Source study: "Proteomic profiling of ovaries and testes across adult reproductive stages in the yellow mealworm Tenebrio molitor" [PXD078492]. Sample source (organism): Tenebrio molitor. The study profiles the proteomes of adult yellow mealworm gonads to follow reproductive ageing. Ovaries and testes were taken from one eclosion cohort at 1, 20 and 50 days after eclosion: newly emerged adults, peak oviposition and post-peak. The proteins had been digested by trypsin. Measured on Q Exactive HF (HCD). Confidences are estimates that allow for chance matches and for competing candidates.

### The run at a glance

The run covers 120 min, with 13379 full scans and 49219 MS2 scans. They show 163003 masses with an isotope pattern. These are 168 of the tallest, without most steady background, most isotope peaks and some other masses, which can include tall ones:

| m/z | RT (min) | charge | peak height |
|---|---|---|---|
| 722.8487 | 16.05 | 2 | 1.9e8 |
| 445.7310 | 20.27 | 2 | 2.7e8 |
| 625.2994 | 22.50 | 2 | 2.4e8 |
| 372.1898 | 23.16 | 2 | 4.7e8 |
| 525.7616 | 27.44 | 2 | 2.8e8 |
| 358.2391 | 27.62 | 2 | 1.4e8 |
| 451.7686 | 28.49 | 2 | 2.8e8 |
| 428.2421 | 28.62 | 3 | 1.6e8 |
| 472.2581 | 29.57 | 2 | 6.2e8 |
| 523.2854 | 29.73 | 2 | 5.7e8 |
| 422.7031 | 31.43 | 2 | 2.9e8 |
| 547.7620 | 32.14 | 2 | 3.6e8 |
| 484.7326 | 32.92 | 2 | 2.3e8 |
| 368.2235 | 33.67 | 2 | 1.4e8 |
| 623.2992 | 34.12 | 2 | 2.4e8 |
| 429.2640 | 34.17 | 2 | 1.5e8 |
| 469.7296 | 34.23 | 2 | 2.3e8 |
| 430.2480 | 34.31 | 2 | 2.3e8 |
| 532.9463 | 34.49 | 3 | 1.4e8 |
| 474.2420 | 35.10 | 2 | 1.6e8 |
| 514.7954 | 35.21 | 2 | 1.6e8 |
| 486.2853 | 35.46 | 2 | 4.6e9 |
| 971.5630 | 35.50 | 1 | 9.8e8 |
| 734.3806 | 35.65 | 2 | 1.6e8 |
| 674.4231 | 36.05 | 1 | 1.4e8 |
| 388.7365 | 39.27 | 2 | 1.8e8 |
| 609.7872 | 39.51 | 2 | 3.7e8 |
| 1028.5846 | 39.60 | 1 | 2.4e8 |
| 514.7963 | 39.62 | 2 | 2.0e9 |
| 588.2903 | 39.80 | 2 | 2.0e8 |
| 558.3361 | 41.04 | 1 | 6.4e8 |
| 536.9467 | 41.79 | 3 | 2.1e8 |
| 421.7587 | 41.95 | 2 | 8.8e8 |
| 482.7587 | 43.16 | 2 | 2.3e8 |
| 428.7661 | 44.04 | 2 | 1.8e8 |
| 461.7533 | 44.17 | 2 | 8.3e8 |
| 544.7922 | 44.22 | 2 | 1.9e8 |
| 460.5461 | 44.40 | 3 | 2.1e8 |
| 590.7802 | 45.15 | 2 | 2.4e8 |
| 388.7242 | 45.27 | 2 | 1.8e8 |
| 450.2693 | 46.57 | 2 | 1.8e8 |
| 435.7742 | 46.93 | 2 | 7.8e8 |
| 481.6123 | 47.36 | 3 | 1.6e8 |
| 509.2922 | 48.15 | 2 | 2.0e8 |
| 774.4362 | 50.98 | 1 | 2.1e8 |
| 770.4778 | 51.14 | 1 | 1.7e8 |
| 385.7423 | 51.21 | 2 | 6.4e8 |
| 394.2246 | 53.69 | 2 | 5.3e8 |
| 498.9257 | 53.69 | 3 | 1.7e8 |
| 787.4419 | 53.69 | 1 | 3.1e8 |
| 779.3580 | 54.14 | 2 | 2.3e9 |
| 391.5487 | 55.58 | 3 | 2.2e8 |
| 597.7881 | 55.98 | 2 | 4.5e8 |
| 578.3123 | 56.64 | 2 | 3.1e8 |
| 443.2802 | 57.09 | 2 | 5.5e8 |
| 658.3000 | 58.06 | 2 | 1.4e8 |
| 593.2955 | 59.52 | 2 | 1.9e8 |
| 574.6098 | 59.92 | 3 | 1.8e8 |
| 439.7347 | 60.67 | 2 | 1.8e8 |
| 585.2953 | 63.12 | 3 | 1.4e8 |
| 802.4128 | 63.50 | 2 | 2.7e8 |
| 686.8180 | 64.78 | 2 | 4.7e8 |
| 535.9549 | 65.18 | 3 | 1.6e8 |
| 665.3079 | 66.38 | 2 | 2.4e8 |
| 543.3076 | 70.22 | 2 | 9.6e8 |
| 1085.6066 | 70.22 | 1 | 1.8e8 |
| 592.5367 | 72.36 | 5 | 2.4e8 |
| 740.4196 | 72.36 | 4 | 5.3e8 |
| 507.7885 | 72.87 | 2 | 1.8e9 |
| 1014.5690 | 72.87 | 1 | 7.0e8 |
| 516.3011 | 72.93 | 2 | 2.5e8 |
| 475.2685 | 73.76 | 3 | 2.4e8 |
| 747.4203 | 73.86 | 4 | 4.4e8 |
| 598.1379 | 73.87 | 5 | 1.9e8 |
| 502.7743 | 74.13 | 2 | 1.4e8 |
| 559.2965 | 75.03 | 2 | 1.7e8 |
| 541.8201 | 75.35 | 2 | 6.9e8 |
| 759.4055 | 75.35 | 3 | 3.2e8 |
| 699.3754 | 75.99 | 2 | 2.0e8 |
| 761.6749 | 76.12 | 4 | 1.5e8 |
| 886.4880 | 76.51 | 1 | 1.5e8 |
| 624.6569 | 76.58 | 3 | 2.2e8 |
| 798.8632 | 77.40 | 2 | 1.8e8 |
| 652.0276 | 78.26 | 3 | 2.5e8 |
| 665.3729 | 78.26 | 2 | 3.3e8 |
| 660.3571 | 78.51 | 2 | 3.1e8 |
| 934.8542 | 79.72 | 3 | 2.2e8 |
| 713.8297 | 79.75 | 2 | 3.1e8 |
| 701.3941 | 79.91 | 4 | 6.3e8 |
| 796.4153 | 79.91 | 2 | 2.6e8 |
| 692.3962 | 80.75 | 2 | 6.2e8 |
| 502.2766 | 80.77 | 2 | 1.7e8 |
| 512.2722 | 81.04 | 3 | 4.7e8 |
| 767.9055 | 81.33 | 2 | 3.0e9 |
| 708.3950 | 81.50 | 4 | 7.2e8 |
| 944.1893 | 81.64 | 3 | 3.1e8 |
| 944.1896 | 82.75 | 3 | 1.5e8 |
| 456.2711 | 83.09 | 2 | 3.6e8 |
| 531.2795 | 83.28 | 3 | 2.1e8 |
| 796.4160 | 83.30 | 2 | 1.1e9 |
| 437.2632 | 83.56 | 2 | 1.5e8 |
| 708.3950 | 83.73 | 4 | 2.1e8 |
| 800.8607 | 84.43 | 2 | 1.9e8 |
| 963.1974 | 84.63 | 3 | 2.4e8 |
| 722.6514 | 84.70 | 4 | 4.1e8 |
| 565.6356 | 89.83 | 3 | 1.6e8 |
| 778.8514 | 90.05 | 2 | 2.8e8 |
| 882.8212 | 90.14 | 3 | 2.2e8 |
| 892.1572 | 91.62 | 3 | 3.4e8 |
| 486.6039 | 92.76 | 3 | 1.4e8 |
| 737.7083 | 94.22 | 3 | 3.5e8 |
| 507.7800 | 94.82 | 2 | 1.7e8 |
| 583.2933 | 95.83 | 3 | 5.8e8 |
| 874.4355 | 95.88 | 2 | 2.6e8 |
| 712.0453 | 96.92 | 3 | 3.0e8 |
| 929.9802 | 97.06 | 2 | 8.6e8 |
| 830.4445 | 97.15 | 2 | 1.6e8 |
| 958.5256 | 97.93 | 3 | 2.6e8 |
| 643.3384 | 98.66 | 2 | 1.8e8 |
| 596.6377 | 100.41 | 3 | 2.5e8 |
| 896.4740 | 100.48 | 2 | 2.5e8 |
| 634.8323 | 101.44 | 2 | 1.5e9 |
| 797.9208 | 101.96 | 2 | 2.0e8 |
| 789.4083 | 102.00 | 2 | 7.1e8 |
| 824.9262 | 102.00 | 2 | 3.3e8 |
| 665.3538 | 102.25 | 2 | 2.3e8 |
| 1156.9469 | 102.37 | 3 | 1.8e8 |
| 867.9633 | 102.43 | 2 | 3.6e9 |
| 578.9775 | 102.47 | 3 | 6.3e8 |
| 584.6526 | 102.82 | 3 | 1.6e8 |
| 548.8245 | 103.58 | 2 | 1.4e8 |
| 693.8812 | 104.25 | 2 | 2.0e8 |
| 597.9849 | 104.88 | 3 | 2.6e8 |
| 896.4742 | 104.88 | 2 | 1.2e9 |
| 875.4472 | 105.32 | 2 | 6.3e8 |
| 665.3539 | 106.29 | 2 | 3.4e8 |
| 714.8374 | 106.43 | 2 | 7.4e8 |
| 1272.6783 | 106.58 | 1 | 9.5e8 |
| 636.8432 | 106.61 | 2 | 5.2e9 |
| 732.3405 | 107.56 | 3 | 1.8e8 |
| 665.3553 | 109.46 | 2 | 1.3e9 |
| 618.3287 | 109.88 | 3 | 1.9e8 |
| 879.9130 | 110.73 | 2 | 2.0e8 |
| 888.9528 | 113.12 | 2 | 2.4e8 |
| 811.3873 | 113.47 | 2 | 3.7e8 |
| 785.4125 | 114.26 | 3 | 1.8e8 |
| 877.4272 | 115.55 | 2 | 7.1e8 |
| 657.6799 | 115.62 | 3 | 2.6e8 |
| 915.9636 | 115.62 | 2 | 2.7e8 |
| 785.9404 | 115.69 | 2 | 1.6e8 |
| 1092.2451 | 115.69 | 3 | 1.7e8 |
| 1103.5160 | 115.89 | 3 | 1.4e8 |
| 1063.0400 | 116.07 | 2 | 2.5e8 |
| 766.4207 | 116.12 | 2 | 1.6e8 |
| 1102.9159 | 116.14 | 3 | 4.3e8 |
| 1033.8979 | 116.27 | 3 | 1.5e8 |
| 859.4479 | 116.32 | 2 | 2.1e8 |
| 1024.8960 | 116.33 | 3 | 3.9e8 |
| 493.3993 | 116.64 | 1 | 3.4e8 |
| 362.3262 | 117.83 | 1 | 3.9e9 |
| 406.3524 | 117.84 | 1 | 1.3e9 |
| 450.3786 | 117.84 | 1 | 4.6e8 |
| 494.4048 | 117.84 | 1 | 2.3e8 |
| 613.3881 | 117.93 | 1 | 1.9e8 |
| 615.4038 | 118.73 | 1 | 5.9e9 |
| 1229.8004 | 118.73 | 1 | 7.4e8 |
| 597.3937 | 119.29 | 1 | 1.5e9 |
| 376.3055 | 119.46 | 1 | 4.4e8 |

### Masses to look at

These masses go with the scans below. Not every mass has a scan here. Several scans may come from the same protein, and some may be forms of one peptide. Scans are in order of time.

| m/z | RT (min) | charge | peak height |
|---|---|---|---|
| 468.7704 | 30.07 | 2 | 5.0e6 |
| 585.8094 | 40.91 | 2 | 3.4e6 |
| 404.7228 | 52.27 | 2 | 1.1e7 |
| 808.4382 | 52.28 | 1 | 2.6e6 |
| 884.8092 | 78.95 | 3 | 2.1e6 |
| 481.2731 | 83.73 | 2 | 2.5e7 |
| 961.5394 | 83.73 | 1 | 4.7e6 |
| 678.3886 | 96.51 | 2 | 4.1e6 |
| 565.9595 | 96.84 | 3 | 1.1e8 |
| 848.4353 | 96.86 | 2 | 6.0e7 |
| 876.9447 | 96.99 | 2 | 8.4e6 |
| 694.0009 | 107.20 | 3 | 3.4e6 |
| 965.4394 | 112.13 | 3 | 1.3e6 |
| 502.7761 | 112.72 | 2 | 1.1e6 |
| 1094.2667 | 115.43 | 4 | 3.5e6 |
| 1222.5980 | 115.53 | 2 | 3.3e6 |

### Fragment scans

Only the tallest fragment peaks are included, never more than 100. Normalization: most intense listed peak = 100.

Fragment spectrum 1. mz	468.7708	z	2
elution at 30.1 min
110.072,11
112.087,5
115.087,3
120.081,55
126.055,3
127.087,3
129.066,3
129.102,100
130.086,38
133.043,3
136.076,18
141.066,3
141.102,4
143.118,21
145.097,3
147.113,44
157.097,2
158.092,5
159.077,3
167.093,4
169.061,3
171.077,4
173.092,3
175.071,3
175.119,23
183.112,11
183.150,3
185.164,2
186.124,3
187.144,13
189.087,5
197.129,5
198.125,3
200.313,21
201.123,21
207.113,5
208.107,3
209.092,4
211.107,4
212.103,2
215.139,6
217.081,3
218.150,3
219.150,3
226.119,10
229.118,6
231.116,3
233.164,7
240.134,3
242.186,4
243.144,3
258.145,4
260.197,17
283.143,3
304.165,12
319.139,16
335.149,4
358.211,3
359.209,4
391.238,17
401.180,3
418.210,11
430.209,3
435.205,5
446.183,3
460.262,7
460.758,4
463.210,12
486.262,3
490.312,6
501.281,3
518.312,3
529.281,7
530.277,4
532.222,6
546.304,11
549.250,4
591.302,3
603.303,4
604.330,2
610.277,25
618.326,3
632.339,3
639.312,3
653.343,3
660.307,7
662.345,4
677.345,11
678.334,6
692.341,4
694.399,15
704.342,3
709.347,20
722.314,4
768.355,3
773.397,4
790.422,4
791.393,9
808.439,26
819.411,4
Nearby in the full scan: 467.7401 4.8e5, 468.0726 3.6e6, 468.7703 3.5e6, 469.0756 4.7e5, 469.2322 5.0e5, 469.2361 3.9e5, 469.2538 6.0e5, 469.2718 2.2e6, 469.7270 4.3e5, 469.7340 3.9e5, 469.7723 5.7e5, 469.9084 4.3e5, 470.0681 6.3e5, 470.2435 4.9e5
Peak annotations: 147.113: y1, 260.197: y2, 391.238: y3, 694.399: y6, 808.439: y7, 243.144: b2, 546.304: b5, 677.345: b6, 790.422: b7, 129.102: y1-H2O, 130.086: y1-NH3, 242.186: y2-H2O, 226.119: b2-NH3, 283.143: b3-NH3, 430.209: b4-NH3, 529.281: b5-NH3, 773.397: b7-NH3, 518.312: a5, 460.262: prec-NH3++, 304.165: int(GFV), 319.139: int(NGF), 418.210: int(NGFV), 435.205: int(GFVM), 120.081: F immonium
Best candidate: KNGFVMLK
Certainty: 99%
Close rivals: none found
Source protein: Eukaryotic translation initiation factor 5A (GEV33_012897, A0A8J6H8Q4)

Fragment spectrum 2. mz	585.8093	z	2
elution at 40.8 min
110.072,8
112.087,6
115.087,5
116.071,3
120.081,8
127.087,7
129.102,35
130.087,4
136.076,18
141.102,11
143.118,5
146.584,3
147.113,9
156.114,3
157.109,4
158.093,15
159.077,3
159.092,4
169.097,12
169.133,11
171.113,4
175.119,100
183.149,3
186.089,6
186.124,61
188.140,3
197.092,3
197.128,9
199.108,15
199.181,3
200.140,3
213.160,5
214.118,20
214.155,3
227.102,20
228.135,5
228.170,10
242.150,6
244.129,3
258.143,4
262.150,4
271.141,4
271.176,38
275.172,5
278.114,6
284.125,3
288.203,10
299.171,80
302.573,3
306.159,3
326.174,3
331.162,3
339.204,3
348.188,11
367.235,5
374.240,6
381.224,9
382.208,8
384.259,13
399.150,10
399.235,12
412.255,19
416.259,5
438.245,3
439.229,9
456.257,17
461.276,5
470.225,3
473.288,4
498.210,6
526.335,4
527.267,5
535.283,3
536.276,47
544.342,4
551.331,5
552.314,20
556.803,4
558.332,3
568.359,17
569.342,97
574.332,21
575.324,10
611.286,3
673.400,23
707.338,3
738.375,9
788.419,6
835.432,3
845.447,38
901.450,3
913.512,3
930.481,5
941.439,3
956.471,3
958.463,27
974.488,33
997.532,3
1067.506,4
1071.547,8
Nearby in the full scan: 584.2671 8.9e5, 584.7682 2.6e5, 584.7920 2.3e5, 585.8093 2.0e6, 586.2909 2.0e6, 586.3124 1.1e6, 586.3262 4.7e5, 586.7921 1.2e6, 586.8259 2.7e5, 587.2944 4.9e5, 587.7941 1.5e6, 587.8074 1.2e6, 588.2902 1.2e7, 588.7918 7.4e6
Peak annotations: 175.119: y1, 288.203: y2, 416.259: y3, 574.332: y5, 673.400: y6, 788.419: y7, 845.447: y8, 974.488: y9, 1071.547: y10, 536.276: y10++, 197.128: b2, 326.174: b3, 498.210: b5, 157.109: y1-H2O, 158.093: y1-NH3, 271.176: y2-NH3, 399.235: y3-NH3, 956.471: y9-H2O, 527.267: y10-H2O++, 169.133: a2, 470.225: a5, 258.143: int(VGT), 284.125: int(PEG), 399.150: int(PEGD), 112.087: R-NH3 immonium
Best candidate: VPEGDVGTQLR
Certainty: 99%
Close rivals: none found
Source protein: Eukaryotic translation initiation factor 5A (GEV33_012897, A0A8J6H8Q4)

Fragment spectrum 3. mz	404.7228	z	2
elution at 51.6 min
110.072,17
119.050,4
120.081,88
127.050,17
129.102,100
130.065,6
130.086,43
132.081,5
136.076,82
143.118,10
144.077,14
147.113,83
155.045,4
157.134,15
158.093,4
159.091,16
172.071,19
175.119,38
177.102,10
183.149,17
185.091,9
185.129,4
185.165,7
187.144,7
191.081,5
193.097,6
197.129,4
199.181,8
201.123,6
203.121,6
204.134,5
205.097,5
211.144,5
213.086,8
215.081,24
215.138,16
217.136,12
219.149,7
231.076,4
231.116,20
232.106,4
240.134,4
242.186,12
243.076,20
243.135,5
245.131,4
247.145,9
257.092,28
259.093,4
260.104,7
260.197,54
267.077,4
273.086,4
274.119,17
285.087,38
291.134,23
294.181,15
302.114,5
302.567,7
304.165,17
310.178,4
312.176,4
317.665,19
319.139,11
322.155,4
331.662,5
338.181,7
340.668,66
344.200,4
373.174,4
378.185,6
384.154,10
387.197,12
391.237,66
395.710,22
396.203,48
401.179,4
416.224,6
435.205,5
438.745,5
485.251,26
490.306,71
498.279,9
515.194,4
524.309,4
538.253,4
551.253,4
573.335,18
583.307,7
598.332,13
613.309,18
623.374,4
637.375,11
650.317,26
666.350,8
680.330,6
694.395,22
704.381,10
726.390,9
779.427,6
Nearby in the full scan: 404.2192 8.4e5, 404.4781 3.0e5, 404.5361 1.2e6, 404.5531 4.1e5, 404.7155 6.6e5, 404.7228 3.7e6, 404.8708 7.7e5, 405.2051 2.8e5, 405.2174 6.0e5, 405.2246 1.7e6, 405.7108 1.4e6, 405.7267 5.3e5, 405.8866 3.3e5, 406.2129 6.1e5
Compared with scan 1, this peptide measures about 128.10 Da lighter. Recurring here: that scan's y1, y2, y3 and y6.
Peak annotations: 147.113: y1, 260.197: y2, 391.237: y3, 490.306: y4, 637.375: y5, 694.395: y6, 172.071: b2, 319.139: b3, 129.102: y1-H2O, 130.086: y1-NH3, 242.186: y2-H2O, 155.045: b2-NH3, 302.114: b3-NH3, 401.179: b4-NH3, 144.077: a2, 304.165: int(GFV), 344.200: int(VML), 378.185: int(FVM), 435.205: int(GFVM), 120.081: F immonium
Best candidate: NGFVMLK
Certainty: 99%
Close rivals: none found
Source protein: Eukaryotic translation initiation factor 5A (GEV33_012897, A0A8J6H8Q4)

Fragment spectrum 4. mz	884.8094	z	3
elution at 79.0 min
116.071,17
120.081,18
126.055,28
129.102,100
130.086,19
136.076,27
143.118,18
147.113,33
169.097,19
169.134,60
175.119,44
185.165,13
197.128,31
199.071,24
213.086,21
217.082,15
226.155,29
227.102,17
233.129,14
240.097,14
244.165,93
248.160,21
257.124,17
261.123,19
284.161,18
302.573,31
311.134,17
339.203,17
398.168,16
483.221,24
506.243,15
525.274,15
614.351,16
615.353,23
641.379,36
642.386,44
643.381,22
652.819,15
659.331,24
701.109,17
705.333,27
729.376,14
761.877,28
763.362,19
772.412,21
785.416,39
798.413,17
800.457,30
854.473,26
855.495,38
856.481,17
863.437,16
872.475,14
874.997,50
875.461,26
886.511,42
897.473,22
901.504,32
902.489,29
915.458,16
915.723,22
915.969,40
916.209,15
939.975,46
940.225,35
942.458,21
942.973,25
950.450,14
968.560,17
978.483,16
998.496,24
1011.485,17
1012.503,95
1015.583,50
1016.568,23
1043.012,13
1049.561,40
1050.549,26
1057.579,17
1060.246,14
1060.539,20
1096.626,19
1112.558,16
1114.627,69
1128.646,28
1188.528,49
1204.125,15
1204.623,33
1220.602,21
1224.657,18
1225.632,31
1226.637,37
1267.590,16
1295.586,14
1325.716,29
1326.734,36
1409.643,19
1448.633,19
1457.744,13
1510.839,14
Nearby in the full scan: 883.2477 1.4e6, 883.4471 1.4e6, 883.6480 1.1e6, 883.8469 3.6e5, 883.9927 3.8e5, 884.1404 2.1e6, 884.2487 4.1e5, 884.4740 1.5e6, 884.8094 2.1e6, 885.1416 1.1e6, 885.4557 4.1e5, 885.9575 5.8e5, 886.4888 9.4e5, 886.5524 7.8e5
Peak annotations: no assignments
Best candidate: unidentified

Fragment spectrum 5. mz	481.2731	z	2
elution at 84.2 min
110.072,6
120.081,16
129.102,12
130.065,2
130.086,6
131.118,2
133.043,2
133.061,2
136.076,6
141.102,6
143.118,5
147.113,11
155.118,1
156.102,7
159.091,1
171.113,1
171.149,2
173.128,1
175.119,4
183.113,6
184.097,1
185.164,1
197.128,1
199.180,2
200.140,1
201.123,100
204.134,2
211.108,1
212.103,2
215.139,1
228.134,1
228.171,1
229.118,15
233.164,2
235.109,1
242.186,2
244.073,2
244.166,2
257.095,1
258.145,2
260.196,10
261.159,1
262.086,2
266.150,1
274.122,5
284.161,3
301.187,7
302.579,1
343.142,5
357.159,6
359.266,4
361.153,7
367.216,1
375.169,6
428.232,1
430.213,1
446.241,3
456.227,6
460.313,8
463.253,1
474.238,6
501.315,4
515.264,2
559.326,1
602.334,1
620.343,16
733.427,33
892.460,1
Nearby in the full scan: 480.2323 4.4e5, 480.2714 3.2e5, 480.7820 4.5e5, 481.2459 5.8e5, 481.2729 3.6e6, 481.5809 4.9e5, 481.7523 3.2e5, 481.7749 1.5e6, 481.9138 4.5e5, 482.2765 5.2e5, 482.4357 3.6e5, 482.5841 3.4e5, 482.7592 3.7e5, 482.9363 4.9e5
Peak annotations: 147.113: y1, 260.196: y2, 359.266: y3, 460.313: y4, 620.343: y5, 733.427: y6, 367.216: y6++, 229.118: b2, 129.102: y1-H2O, 130.086: y1-NH3, 242.186: y2-H2O, 602.334: y5-H2O, 211.108: b2-H2O, 201.123: a2, 244.073: int(C(+57.02)T-H2O), 262.086: int(C(+57.02)T), 274.122: int(LC(+57.02)), 343.142: int(C(+57.02)TV-H2O), 357.159: int(LC(+57.02)T-H2O), 361.153: int(C(+57.02)TV), 375.169: int(LC(+57.02)T), 474.238: int(LC(+57.02)TV), 133.043: C(cam) immonium
Best candidate: DILC(+57.02)TVLK
Certainty: 99%
Close rivals: none found
Source protein: Eukaryotic translation initiation factor 5A (GEV33_012897, A0A8J6H8Q4)

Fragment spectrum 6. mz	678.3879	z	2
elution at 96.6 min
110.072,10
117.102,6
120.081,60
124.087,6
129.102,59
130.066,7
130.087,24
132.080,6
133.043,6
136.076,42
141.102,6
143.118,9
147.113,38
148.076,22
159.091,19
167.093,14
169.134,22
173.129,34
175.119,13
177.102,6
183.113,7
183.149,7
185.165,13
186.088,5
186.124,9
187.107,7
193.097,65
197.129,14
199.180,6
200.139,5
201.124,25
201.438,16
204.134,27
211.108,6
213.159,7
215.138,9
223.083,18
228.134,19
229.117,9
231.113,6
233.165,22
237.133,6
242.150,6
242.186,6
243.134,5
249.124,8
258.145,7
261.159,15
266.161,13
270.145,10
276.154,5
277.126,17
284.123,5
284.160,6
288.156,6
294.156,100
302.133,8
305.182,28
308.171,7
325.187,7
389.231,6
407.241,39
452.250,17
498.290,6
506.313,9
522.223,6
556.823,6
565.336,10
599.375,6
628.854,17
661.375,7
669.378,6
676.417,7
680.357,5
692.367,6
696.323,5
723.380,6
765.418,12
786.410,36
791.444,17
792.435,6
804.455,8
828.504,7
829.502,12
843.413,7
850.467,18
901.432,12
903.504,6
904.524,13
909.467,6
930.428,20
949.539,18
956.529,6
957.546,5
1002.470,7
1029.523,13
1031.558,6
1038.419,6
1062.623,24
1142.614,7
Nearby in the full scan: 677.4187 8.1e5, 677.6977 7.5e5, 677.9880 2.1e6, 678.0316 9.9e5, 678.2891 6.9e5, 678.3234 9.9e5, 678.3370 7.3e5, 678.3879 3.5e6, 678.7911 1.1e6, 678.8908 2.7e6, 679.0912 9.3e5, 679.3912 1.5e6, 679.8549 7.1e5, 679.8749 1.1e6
Peak annotations: 147.113: y1, 204.134: y2, 305.182: y3, 452.250: y4, 565.336: y5, 680.357: y6, 850.467: y8, 949.539: y9, 1062.623: y10, 628.854: y11++, 294.156: b2, 407.241: b3, 506.313: b4, 676.417: b6, 791.444: b7, 904.524: b8, 129.102: y1-H2O, 130.087: y1-NH3, 186.124: y2-H2O, 187.107: y2-NH3, 288.156: y3-NH3, 389.231: b3-H2O, 266.161: a2, 669.378: prec-H2O++, 110.072: H immonium, 120.081: F immonium
Best candidate: VH(+57.02)LVGIDIFTGK
Certainty: 70%
Close rivals: none found
Source protein: Eukaryotic translation initiation factor 5A (GEV33_012897, A0A8J6H8Q4), if the peptide is right

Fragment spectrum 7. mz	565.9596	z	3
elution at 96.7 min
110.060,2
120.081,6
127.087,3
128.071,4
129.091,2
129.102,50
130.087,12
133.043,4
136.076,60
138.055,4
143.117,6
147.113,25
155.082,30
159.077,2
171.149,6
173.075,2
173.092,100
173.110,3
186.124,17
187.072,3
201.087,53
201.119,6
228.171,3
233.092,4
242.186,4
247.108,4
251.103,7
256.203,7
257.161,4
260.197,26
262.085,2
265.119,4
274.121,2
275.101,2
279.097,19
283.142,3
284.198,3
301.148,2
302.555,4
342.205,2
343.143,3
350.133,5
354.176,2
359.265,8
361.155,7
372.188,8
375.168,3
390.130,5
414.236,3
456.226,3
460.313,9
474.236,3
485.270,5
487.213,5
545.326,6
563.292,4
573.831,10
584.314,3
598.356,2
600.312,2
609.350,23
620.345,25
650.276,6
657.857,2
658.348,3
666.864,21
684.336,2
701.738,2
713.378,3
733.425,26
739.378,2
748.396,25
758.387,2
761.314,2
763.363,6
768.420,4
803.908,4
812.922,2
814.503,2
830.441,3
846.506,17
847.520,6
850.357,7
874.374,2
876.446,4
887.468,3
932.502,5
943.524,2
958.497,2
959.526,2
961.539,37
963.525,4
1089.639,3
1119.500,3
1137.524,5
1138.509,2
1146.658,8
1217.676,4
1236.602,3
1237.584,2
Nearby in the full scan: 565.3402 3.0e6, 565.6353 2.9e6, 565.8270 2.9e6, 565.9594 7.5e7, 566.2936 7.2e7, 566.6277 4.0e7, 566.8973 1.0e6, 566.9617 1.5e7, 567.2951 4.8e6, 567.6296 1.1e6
Relative to scan 5, the neutral mass is about 734.33 Da heavier. Shared peaks include that scan's y1, y2, y3, y4, y5 and y6.
Peak annotations: 147.113: y1, 260.197: y2, 359.265: y3, 460.313: y4, 620.345: y5, 733.425: y6, 846.506: y7, 961.539: y8, 1089.639: y9, 545.326: y9++, 1146.658: y10, 573.831: y10++, 609.350: y11++, 666.864: y12++, 748.396: y13++, 812.922: y14++, 201.087: b2, 850.357: b8, 129.102: y1-H2O, 130.087: y1-NH3, 242.186: y2-H2O, 943.524: y8-H2O, 657.857: y12-H2O++, 658.348: y12-NH3++, 803.908: y14-H2O++, 173.092: a2, 159.077: int(DA-CO), 186.124: int(GK), 187.072: int(DA), 251.103: int(YD-CO), 257.161: int(AGK), 262.085: int(C(+57.02)T), 274.121: int(LC(+57.02)), 279.097: int(YD), 301.148: int(GKD), 342.205: int(DIL), 343.143: int(C(+57.02)TV-H2O), 350.133: int(YDA), 361.155: int(C(+57.02)TV), 372.188: int(DAGK), 375.168: int(LC(+57.02)T), 414.236: int(GKDI), 474.236: int(LC(+57.02)TV), 133.043: C(cam) immonium, 136.076: Y immonium
Best candidate: AEYDAGKDILC(+57.02)TVLK
Certainty: 99%
Close rivals: none found
Source protein: Eukaryotic translation initiation factor 5A (GEV33_012897, A0A8J6H8Q4)

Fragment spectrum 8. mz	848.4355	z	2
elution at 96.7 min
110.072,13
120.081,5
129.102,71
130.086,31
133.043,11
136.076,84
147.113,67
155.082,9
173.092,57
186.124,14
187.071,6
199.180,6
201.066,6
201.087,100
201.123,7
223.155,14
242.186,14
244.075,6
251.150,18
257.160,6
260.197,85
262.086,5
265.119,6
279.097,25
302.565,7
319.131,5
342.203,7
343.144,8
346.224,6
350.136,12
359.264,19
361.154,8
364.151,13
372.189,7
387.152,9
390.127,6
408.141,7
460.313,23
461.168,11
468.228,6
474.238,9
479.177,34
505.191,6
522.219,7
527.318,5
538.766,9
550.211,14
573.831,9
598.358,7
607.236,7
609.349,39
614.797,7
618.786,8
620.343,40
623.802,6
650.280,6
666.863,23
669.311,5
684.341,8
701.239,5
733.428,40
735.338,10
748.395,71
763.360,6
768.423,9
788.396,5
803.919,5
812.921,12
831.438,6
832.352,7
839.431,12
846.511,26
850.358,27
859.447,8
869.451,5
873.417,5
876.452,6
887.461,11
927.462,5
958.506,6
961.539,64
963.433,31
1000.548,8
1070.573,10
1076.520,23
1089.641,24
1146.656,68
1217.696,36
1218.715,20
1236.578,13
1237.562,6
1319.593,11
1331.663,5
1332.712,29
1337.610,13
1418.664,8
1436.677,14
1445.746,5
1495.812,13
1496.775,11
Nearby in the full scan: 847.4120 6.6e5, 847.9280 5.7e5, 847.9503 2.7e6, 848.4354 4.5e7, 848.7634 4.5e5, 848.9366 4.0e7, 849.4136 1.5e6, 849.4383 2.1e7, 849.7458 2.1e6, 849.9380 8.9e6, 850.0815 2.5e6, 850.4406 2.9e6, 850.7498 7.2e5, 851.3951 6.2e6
The same neutral mass as scan 7, at another charge and at about the same time. The peaks in common include that scan's y8, y9, y10, y10++, y11++, y12++, y13++ and y14++.
Peak annotations: 147.113: y1, 260.197: y2, 359.264: y3, 460.313: y4, 620.343: y5, 733.428: y6, 846.511: y7, 961.539: y8, 1089.641: y9, 1146.656: y10, 573.831: y10++, 1217.696: y11, 609.349: y11++, 1332.712: y12, 666.863: y12++, 748.395: y13++, 812.921: y14++, 201.087: b2, 364.151: b3, 479.177: b4, 550.211: b5, 607.236: b6, 735.338: b7, 850.358: b8, 963.433: b9, 1076.520: b10, 538.766: b10++, 618.786: b11++, 1337.610: b12, 669.311: b12++, 1436.677: b13, 129.102: y1-H2O, 130.086: y1-NH3, 242.186: y2-H2O, 803.919: y14-H2O++, 461.168: b4-H2O, 832.352: b8-H2O, 1319.593: b12-H2O, 1418.664: b13-H2O, 173.092: a2, 522.219: a5, 839.431: prec-H2O++, 186.124: int(GK), 187.071: int(DA), 201.123: int(TV), 244.075: int(C(+57.02)T-H2O), 257.160: int(AGK), 262.086: int(C(+57.02)T), 279.097: int(YD), 342.203: int(DIL), 343.144: int(C(+57.02)TV-H2O), 350.136: int(YDA), 361.154: int(C(+57.02)TV), 372.189: int(DAGK), 390.127: int(EYD-H2O), 408.141: int(EYD), 474.238: int(LC(+57.02)TV), 133.043: C(cam) immonium, 136.076: Y immonium
Best candidate: AEYDAGKDILC(+57.02)TVLK
Certainty: 99%
Close rivals: none found
Source protein: Eukaryotic translation initiation factor 5A (GEV33_012897, A0A8J6H8Q4)

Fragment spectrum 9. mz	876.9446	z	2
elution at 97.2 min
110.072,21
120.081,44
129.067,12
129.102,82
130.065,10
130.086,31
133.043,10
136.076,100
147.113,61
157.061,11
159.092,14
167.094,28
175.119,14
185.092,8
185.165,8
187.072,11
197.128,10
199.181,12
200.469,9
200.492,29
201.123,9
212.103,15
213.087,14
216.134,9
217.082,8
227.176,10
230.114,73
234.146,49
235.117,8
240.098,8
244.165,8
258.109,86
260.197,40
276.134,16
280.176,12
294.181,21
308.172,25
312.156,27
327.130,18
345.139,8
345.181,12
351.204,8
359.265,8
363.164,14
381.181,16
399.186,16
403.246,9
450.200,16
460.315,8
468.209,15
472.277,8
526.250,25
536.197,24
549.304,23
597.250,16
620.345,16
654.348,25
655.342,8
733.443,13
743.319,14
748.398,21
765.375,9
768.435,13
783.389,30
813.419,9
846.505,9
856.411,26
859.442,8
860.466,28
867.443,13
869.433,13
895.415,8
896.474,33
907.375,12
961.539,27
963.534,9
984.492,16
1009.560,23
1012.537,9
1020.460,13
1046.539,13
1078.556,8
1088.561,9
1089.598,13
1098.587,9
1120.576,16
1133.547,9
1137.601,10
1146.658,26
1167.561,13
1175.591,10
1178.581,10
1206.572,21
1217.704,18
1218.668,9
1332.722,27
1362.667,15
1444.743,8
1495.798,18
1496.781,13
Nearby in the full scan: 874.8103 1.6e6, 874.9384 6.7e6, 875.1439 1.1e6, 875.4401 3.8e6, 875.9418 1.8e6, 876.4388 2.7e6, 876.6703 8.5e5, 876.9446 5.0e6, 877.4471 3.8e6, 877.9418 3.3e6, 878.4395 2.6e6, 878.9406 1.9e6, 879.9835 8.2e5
Relative to scan 7, the neutral mass is about 57.02 Da heavier. The peaks in common include scan 7's y2, y3, y4, y5, y7, y8, y10 and y13++. Shifted by that mass: that scan's b2 to 258.109, b8 to 907.375.
Peak annotations: 147.113: y1, 260.197: y2, 359.265: y3, 460.315: y4, 620.345: y5, 846.505: y7, 961.539: y8, 1146.658: y10, 1217.704: y11, 1332.722: y12, 1495.798: y13, 748.398: y13++, 129.067: b1, 258.109: b2, 536.197: b4, 907.375: b8, 1020.460: b9, 1133.547: b10, 129.102: y1-H2O, 130.086: y1-NH3, 240.098: b2-H2O, 230.114: a2, 133.043: C(cam) immonium, 136.076: Y immonium
Best candidate: (+57.02)-AEYDAGKDILC(+57.02)TVLK
Certainty: 70%
Close rivals: AE(+57.02)YDAGKDILC(+57.02)TVLK (20%)
The site of the modification is ambiguous.
Source protein: Eukaryotic translation initiation factor 5A (GEV33_012897, A0A8J6H8Q4)

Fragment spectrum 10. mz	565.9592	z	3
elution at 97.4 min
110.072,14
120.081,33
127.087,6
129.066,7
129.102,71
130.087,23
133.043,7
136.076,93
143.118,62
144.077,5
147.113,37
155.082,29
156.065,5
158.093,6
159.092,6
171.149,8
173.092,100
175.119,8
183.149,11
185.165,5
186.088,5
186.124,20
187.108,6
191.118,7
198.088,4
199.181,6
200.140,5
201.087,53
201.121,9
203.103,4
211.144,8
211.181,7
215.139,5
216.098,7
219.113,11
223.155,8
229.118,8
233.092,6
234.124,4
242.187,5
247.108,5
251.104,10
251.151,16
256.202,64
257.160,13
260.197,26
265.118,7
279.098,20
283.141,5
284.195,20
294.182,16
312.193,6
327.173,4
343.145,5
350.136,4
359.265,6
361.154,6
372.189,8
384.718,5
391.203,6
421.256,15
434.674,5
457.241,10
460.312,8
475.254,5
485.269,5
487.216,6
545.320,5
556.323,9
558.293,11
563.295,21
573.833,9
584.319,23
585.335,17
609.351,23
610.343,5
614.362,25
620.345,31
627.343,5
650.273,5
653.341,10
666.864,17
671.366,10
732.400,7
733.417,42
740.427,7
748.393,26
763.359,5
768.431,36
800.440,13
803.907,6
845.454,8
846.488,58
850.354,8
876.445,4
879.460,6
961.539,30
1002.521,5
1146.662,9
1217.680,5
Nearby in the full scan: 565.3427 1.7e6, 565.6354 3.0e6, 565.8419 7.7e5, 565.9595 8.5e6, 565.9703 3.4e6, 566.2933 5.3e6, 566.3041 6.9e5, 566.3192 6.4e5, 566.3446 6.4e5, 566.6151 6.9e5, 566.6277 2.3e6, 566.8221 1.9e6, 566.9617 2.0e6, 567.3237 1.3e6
The same neutral mass as scan 8, at another charge. The peaks in common include scan 8's y5, y8, y10, y10++, y11, y11++, y12++ and y13++.
Peak annotations: 147.113: y1, 260.197: y2, 359.265: y3, 460.312: y4, 620.345: y5, 961.539: y8, 545.320: y9++, 1146.662: y10, 573.833: y10++, 1217.680: y11, 609.351: y11++, 666.864: y12++, 748.393: y13++, 201.087: b2, 850.354: b8, 129.102: y1-H2O, 130.087: y1-NH3, 242.187: y2-H2O, 803.907: y14-H2O++, 173.092: a2, 257.160: int(AGK), 343.145: int(C(+57.02)TV-H2O), 350.136: int(YDA), 361.154: int(C(+57.02)TV), 372.189: int(DAGK), 133.043: C(cam) immonium, 136.076: Y immonium
Best candidate: AEYDAGKDILC(+57.02)TVLK
Certainty: 99%
Close rivals: none found
Source protein: Eukaryotic translation initiation factor 5A (GEV33_012897, A0A8J6H8Q4)

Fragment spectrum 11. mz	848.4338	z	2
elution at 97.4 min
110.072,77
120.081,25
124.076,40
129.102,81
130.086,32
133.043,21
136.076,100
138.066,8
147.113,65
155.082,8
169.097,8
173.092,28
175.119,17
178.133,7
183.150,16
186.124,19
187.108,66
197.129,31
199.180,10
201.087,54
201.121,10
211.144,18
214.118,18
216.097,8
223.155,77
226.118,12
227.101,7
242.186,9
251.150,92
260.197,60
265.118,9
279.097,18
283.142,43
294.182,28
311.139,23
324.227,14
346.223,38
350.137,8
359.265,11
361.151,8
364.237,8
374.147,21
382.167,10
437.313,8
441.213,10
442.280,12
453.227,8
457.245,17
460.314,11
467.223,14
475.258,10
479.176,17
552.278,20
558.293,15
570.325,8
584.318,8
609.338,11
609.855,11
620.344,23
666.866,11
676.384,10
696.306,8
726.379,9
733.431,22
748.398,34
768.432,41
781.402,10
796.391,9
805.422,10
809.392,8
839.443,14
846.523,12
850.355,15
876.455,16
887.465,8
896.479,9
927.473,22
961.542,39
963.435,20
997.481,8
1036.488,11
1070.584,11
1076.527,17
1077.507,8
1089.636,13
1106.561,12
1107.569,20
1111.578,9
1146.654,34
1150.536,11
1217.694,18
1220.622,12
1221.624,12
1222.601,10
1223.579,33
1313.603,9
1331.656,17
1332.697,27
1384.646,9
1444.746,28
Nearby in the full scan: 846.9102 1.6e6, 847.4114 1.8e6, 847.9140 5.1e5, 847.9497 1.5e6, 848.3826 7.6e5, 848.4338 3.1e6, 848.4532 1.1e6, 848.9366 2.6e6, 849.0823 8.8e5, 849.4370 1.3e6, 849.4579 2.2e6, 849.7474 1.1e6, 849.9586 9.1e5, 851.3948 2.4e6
Same neutral mass as scan 10, in a different charge state and at about the same time. The peaks in common include scan 10's y3, y4, y5, y8, y10, y11, y12++ and y13++.
Peak annotations: 147.113: y1, 260.197: y2, 359.265: y3, 460.314: y4, 620.344: y5, 733.431: y6, 846.523: y7, 961.542: y8, 1089.636: y9, 1146.654: y10, 1217.694: y11, 666.866: y12++, 748.398: y13++, 201.087: b2, 479.176: b4, 850.355: b8, 963.435: b9, 1076.527: b10, 129.102: y1-H2O, 130.086: y1-NH3, 242.186: y2-H2O, 173.092: a2, 350.137: int(YDA), 133.043: C(cam) immonium, 136.076: Y immonium
Best candidate: AEYDAGKDILC(+57.02)TVLK
Certainty: 99%
Close rivals: none found
Source protein: Eukaryotic translation initiation factor 5A (GEV33_012897, A0A8J6H8Q4)

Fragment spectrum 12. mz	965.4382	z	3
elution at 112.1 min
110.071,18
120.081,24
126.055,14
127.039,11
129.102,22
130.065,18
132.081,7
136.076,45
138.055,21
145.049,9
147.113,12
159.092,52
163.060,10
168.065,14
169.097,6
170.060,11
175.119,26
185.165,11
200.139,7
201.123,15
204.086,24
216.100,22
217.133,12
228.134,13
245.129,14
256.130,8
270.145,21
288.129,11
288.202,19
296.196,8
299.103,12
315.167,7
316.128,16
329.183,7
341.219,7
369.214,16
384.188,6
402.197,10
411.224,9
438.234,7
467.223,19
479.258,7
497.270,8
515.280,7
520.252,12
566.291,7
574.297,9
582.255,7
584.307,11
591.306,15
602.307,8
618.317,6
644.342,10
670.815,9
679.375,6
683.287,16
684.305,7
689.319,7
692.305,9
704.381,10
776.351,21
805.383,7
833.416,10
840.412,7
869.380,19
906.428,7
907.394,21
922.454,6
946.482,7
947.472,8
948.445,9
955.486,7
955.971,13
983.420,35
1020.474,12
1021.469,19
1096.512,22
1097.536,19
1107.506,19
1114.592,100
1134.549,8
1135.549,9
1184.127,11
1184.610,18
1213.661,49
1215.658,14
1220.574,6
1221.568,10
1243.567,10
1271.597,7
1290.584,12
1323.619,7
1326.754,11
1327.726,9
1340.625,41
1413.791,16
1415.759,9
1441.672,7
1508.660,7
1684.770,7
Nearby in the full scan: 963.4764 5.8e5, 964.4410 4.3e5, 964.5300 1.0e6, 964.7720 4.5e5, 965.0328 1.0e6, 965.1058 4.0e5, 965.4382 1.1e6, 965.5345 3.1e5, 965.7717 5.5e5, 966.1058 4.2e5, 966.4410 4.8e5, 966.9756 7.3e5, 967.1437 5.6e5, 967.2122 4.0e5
Peak annotations: 175.119: y1, 288.202: y2, 574.297: y5, 689.319: y6, 776.351: y7, 907.394: y8, 1020.474: y9, 1107.506: y10, 1220.574: y11, 692.305: b5, 805.383: b6, 906.428: b7, 1021.469: b8, 1134.549: b9, 1221.568: b10, 1508.660: b13, 136.076: Y immonium, 1135.549: b9 M+1
Best candidate: REDYQLTDISDDGYLSLMSDNGDLR with an M+3 precursor
Certainty: 99%
Close rivals: none found
Source protein: Eukaryotic translation initiation factor 5A (GEV33_012897, A0A8J6H8Q4)

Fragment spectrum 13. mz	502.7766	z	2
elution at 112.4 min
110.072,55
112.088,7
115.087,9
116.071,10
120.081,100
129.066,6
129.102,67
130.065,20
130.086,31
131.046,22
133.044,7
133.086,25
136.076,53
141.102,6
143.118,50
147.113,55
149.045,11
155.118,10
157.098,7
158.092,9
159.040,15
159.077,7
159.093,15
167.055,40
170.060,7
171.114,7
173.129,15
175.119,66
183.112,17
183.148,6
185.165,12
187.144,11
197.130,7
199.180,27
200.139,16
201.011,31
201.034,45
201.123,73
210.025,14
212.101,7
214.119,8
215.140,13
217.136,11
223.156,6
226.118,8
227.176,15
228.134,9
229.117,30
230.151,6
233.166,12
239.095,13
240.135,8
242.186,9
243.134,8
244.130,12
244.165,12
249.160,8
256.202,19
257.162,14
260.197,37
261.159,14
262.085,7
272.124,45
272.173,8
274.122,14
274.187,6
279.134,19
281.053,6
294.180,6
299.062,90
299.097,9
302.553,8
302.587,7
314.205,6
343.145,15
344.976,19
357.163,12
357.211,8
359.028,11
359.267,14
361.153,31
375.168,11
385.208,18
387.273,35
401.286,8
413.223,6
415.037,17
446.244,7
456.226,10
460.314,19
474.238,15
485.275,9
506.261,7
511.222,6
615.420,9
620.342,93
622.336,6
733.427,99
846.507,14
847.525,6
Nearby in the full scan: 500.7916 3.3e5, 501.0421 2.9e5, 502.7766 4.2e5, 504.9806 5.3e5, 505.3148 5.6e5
Against scan 5, this peptide measures about 43.01 Da heavier. Recurring here: scan 5's y1, y2, y3, y4, y5 and y6. Moved by the same mass: that scan's b2 to 272.124.
Peak annotations: 147.113: y1, 260.197: y2, 359.267: y3, 460.314: y4, 620.342: y5, 733.427: y6, 846.507: y7, 159.040: b1, 272.124: b2, 385.208: b3, 129.102: y1-H2O, 130.086: y1-NH3, 242.186: y2-H2O, 131.046: a1, 244.130: a2, 357.211: a3, 314.205: int(TVL), 343.145: int(C(+57.02)TV-H2O), 361.153: int(C(+57.02)TV), 375.168: int(LC(+57.02)T), 474.238: int(LC(+57.02)TV), 133.044: C(cam) immonium
Best candidate: (+43.01)-DILC(+57.02)TVLK
Certainty: 90%
Close rivals: none found
Source protein: Eukaryotic translation initiation factor 5A (GEV33_012897, A0A8J6H8Q4)

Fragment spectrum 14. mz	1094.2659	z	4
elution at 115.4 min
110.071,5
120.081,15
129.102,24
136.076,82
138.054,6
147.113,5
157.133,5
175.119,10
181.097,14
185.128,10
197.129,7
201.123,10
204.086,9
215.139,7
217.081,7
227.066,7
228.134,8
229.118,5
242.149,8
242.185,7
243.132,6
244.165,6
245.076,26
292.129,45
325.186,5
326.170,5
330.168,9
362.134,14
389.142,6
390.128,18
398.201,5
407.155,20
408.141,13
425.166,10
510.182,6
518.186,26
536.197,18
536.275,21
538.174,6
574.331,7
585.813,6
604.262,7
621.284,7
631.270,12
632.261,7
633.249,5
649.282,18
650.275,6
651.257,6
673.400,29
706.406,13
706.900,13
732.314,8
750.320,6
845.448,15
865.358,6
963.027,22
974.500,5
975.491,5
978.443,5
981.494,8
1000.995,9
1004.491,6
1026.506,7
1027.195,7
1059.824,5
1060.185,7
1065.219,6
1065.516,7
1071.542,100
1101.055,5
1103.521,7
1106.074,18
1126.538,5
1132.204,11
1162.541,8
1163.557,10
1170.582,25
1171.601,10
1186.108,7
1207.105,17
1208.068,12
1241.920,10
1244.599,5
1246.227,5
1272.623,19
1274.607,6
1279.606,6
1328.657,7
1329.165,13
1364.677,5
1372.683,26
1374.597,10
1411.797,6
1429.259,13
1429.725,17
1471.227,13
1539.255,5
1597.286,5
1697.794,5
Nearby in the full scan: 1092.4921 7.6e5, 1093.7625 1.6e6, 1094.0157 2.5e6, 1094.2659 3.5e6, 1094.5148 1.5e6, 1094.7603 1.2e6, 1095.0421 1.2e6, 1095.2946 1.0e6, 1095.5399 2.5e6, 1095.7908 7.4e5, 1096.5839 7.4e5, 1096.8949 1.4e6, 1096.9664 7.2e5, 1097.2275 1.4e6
Peak annotations: 175.119: y1, 574.331: y5, 673.400: y6, 845.448: y8, 974.500: y9, 1071.542: y10, 536.275: y10++, 585.813: y11++, 1411.797: y13, 706.406: y13++, 963.027: y17++, 1106.074: y20++, 1207.105: y22++, 1272.623: y23++, 1329.165: y24++, 1372.683: y25++, 1539.255: y28++, 1026.506: y28+++, 1697.794: y31++, 1132.204: y31+++, 1241.920: y34+++, 1279.606: y35+++, 245.076: b2, 408.141: b3, 536.197: b4, 649.282: b5, 750.320: b6, 865.358: b7, 978.443: b8, 227.066: b2-H2O, 390.128: b3-H2O, 518.186: b4-H2O, 631.270: b5-H2O, 632.261: b5-NH3, 732.314: b6-H2O, 217.081: a2, 621.284: a5, 197.129: int(VP), 201.123: int(IS), 215.139: int(LT), 229.118: int(DI), 242.149: int(QL), 242.185: int(LK), 292.129: int(YQ), 326.170: int(VPE), 330.168: int(LTD), 407.155: int(DYQ), 136.076: Y immonium
Best candidate: EDYQLTDISDDGYLSLMSDNGDLREDLKVPEGDVGTQLR with an M+2 precursor
Certainty: 99%
Close rivals: none found
Source protein: Eukaryotic translation initiation factor 5A (GEV33_012897, A0A8J6H8Q4)

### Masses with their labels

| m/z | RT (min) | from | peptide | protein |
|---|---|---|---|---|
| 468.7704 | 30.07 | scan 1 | KNGFVMLK | Eukaryotic translation initiation factor 5A (A0A8J6H8Q4) |
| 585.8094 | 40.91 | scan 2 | VPEGDVGTQLR | Eukaryotic translation initiation factor 5A (A0A8J6H8Q4) |
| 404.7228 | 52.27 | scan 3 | NGFVMLK | Eukaryotic translation initiation factor 5A (A0A8J6H8Q4) |
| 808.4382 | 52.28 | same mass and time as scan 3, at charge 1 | NGFVMLK | Eukaryotic translation initiation factor 5A (A0A8J6H8Q4) |
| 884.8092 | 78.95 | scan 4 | unknown | - |
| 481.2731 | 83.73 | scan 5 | DILC(+57.02)TVLK | Eukaryotic translation initiation factor 5A (A0A8J6H8Q4) |
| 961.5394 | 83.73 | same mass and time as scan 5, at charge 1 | DILC(+57.02)TVLK | Eukaryotic translation initiation factor 5A (A0A8J6H8Q4) |
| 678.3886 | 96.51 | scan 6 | VH(+57.02)LVGIDIFTGK (uncertain) | Eukaryotic translation initiation factor 5A (A0A8J6H8Q4), if the peptide is right |
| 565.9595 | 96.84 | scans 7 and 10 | AEYDAGKDILC(+57.02)TVLK | Eukaryotic translation initiation factor 5A (A0A8J6H8Q4) |
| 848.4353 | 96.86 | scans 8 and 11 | AEYDAGKDILC(+57.02)TVLK | Eukaryotic translation initiation factor 5A (A0A8J6H8Q4) |
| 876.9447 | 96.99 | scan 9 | (+57.02)-AEYDAGKDILC(+57.02)TVLK (site uncertain) | Eukaryotic translation initiation factor 5A (A0A8J6H8Q4) |
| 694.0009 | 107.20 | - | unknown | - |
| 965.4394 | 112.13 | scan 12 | REDYQLTDISDDGYLSLMSDNGDLR with an M+3 precursor | Eukaryotic translation initiation factor 5A (A0A8J6H8Q4) |
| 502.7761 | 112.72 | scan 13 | (+43.01)-DILC(+57.02)TVLK | Eukaryotic translation initiation factor 5A (A0A8J6H8Q4) |
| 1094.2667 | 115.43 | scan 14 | EDYQLTDISDDGYLSLMSDNGDLREDLKVPEGDVGTQLR with an M+2 precursor | Eukaryotic translation initiation factor 5A (A0A8J6H8Q4) |
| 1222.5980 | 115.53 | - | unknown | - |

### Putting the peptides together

- Scans 1, 2, 3, 5, 7, 8, 9, 10, 11, 12, 13 and 14: 7 peptides of Eukaryotic translation initiation factor 5A (GEV33_012897, A0A8J6H8Q4). These scans cover residues 465-472 and 524-578 of its 800 residues. Scan 6 may belong here too.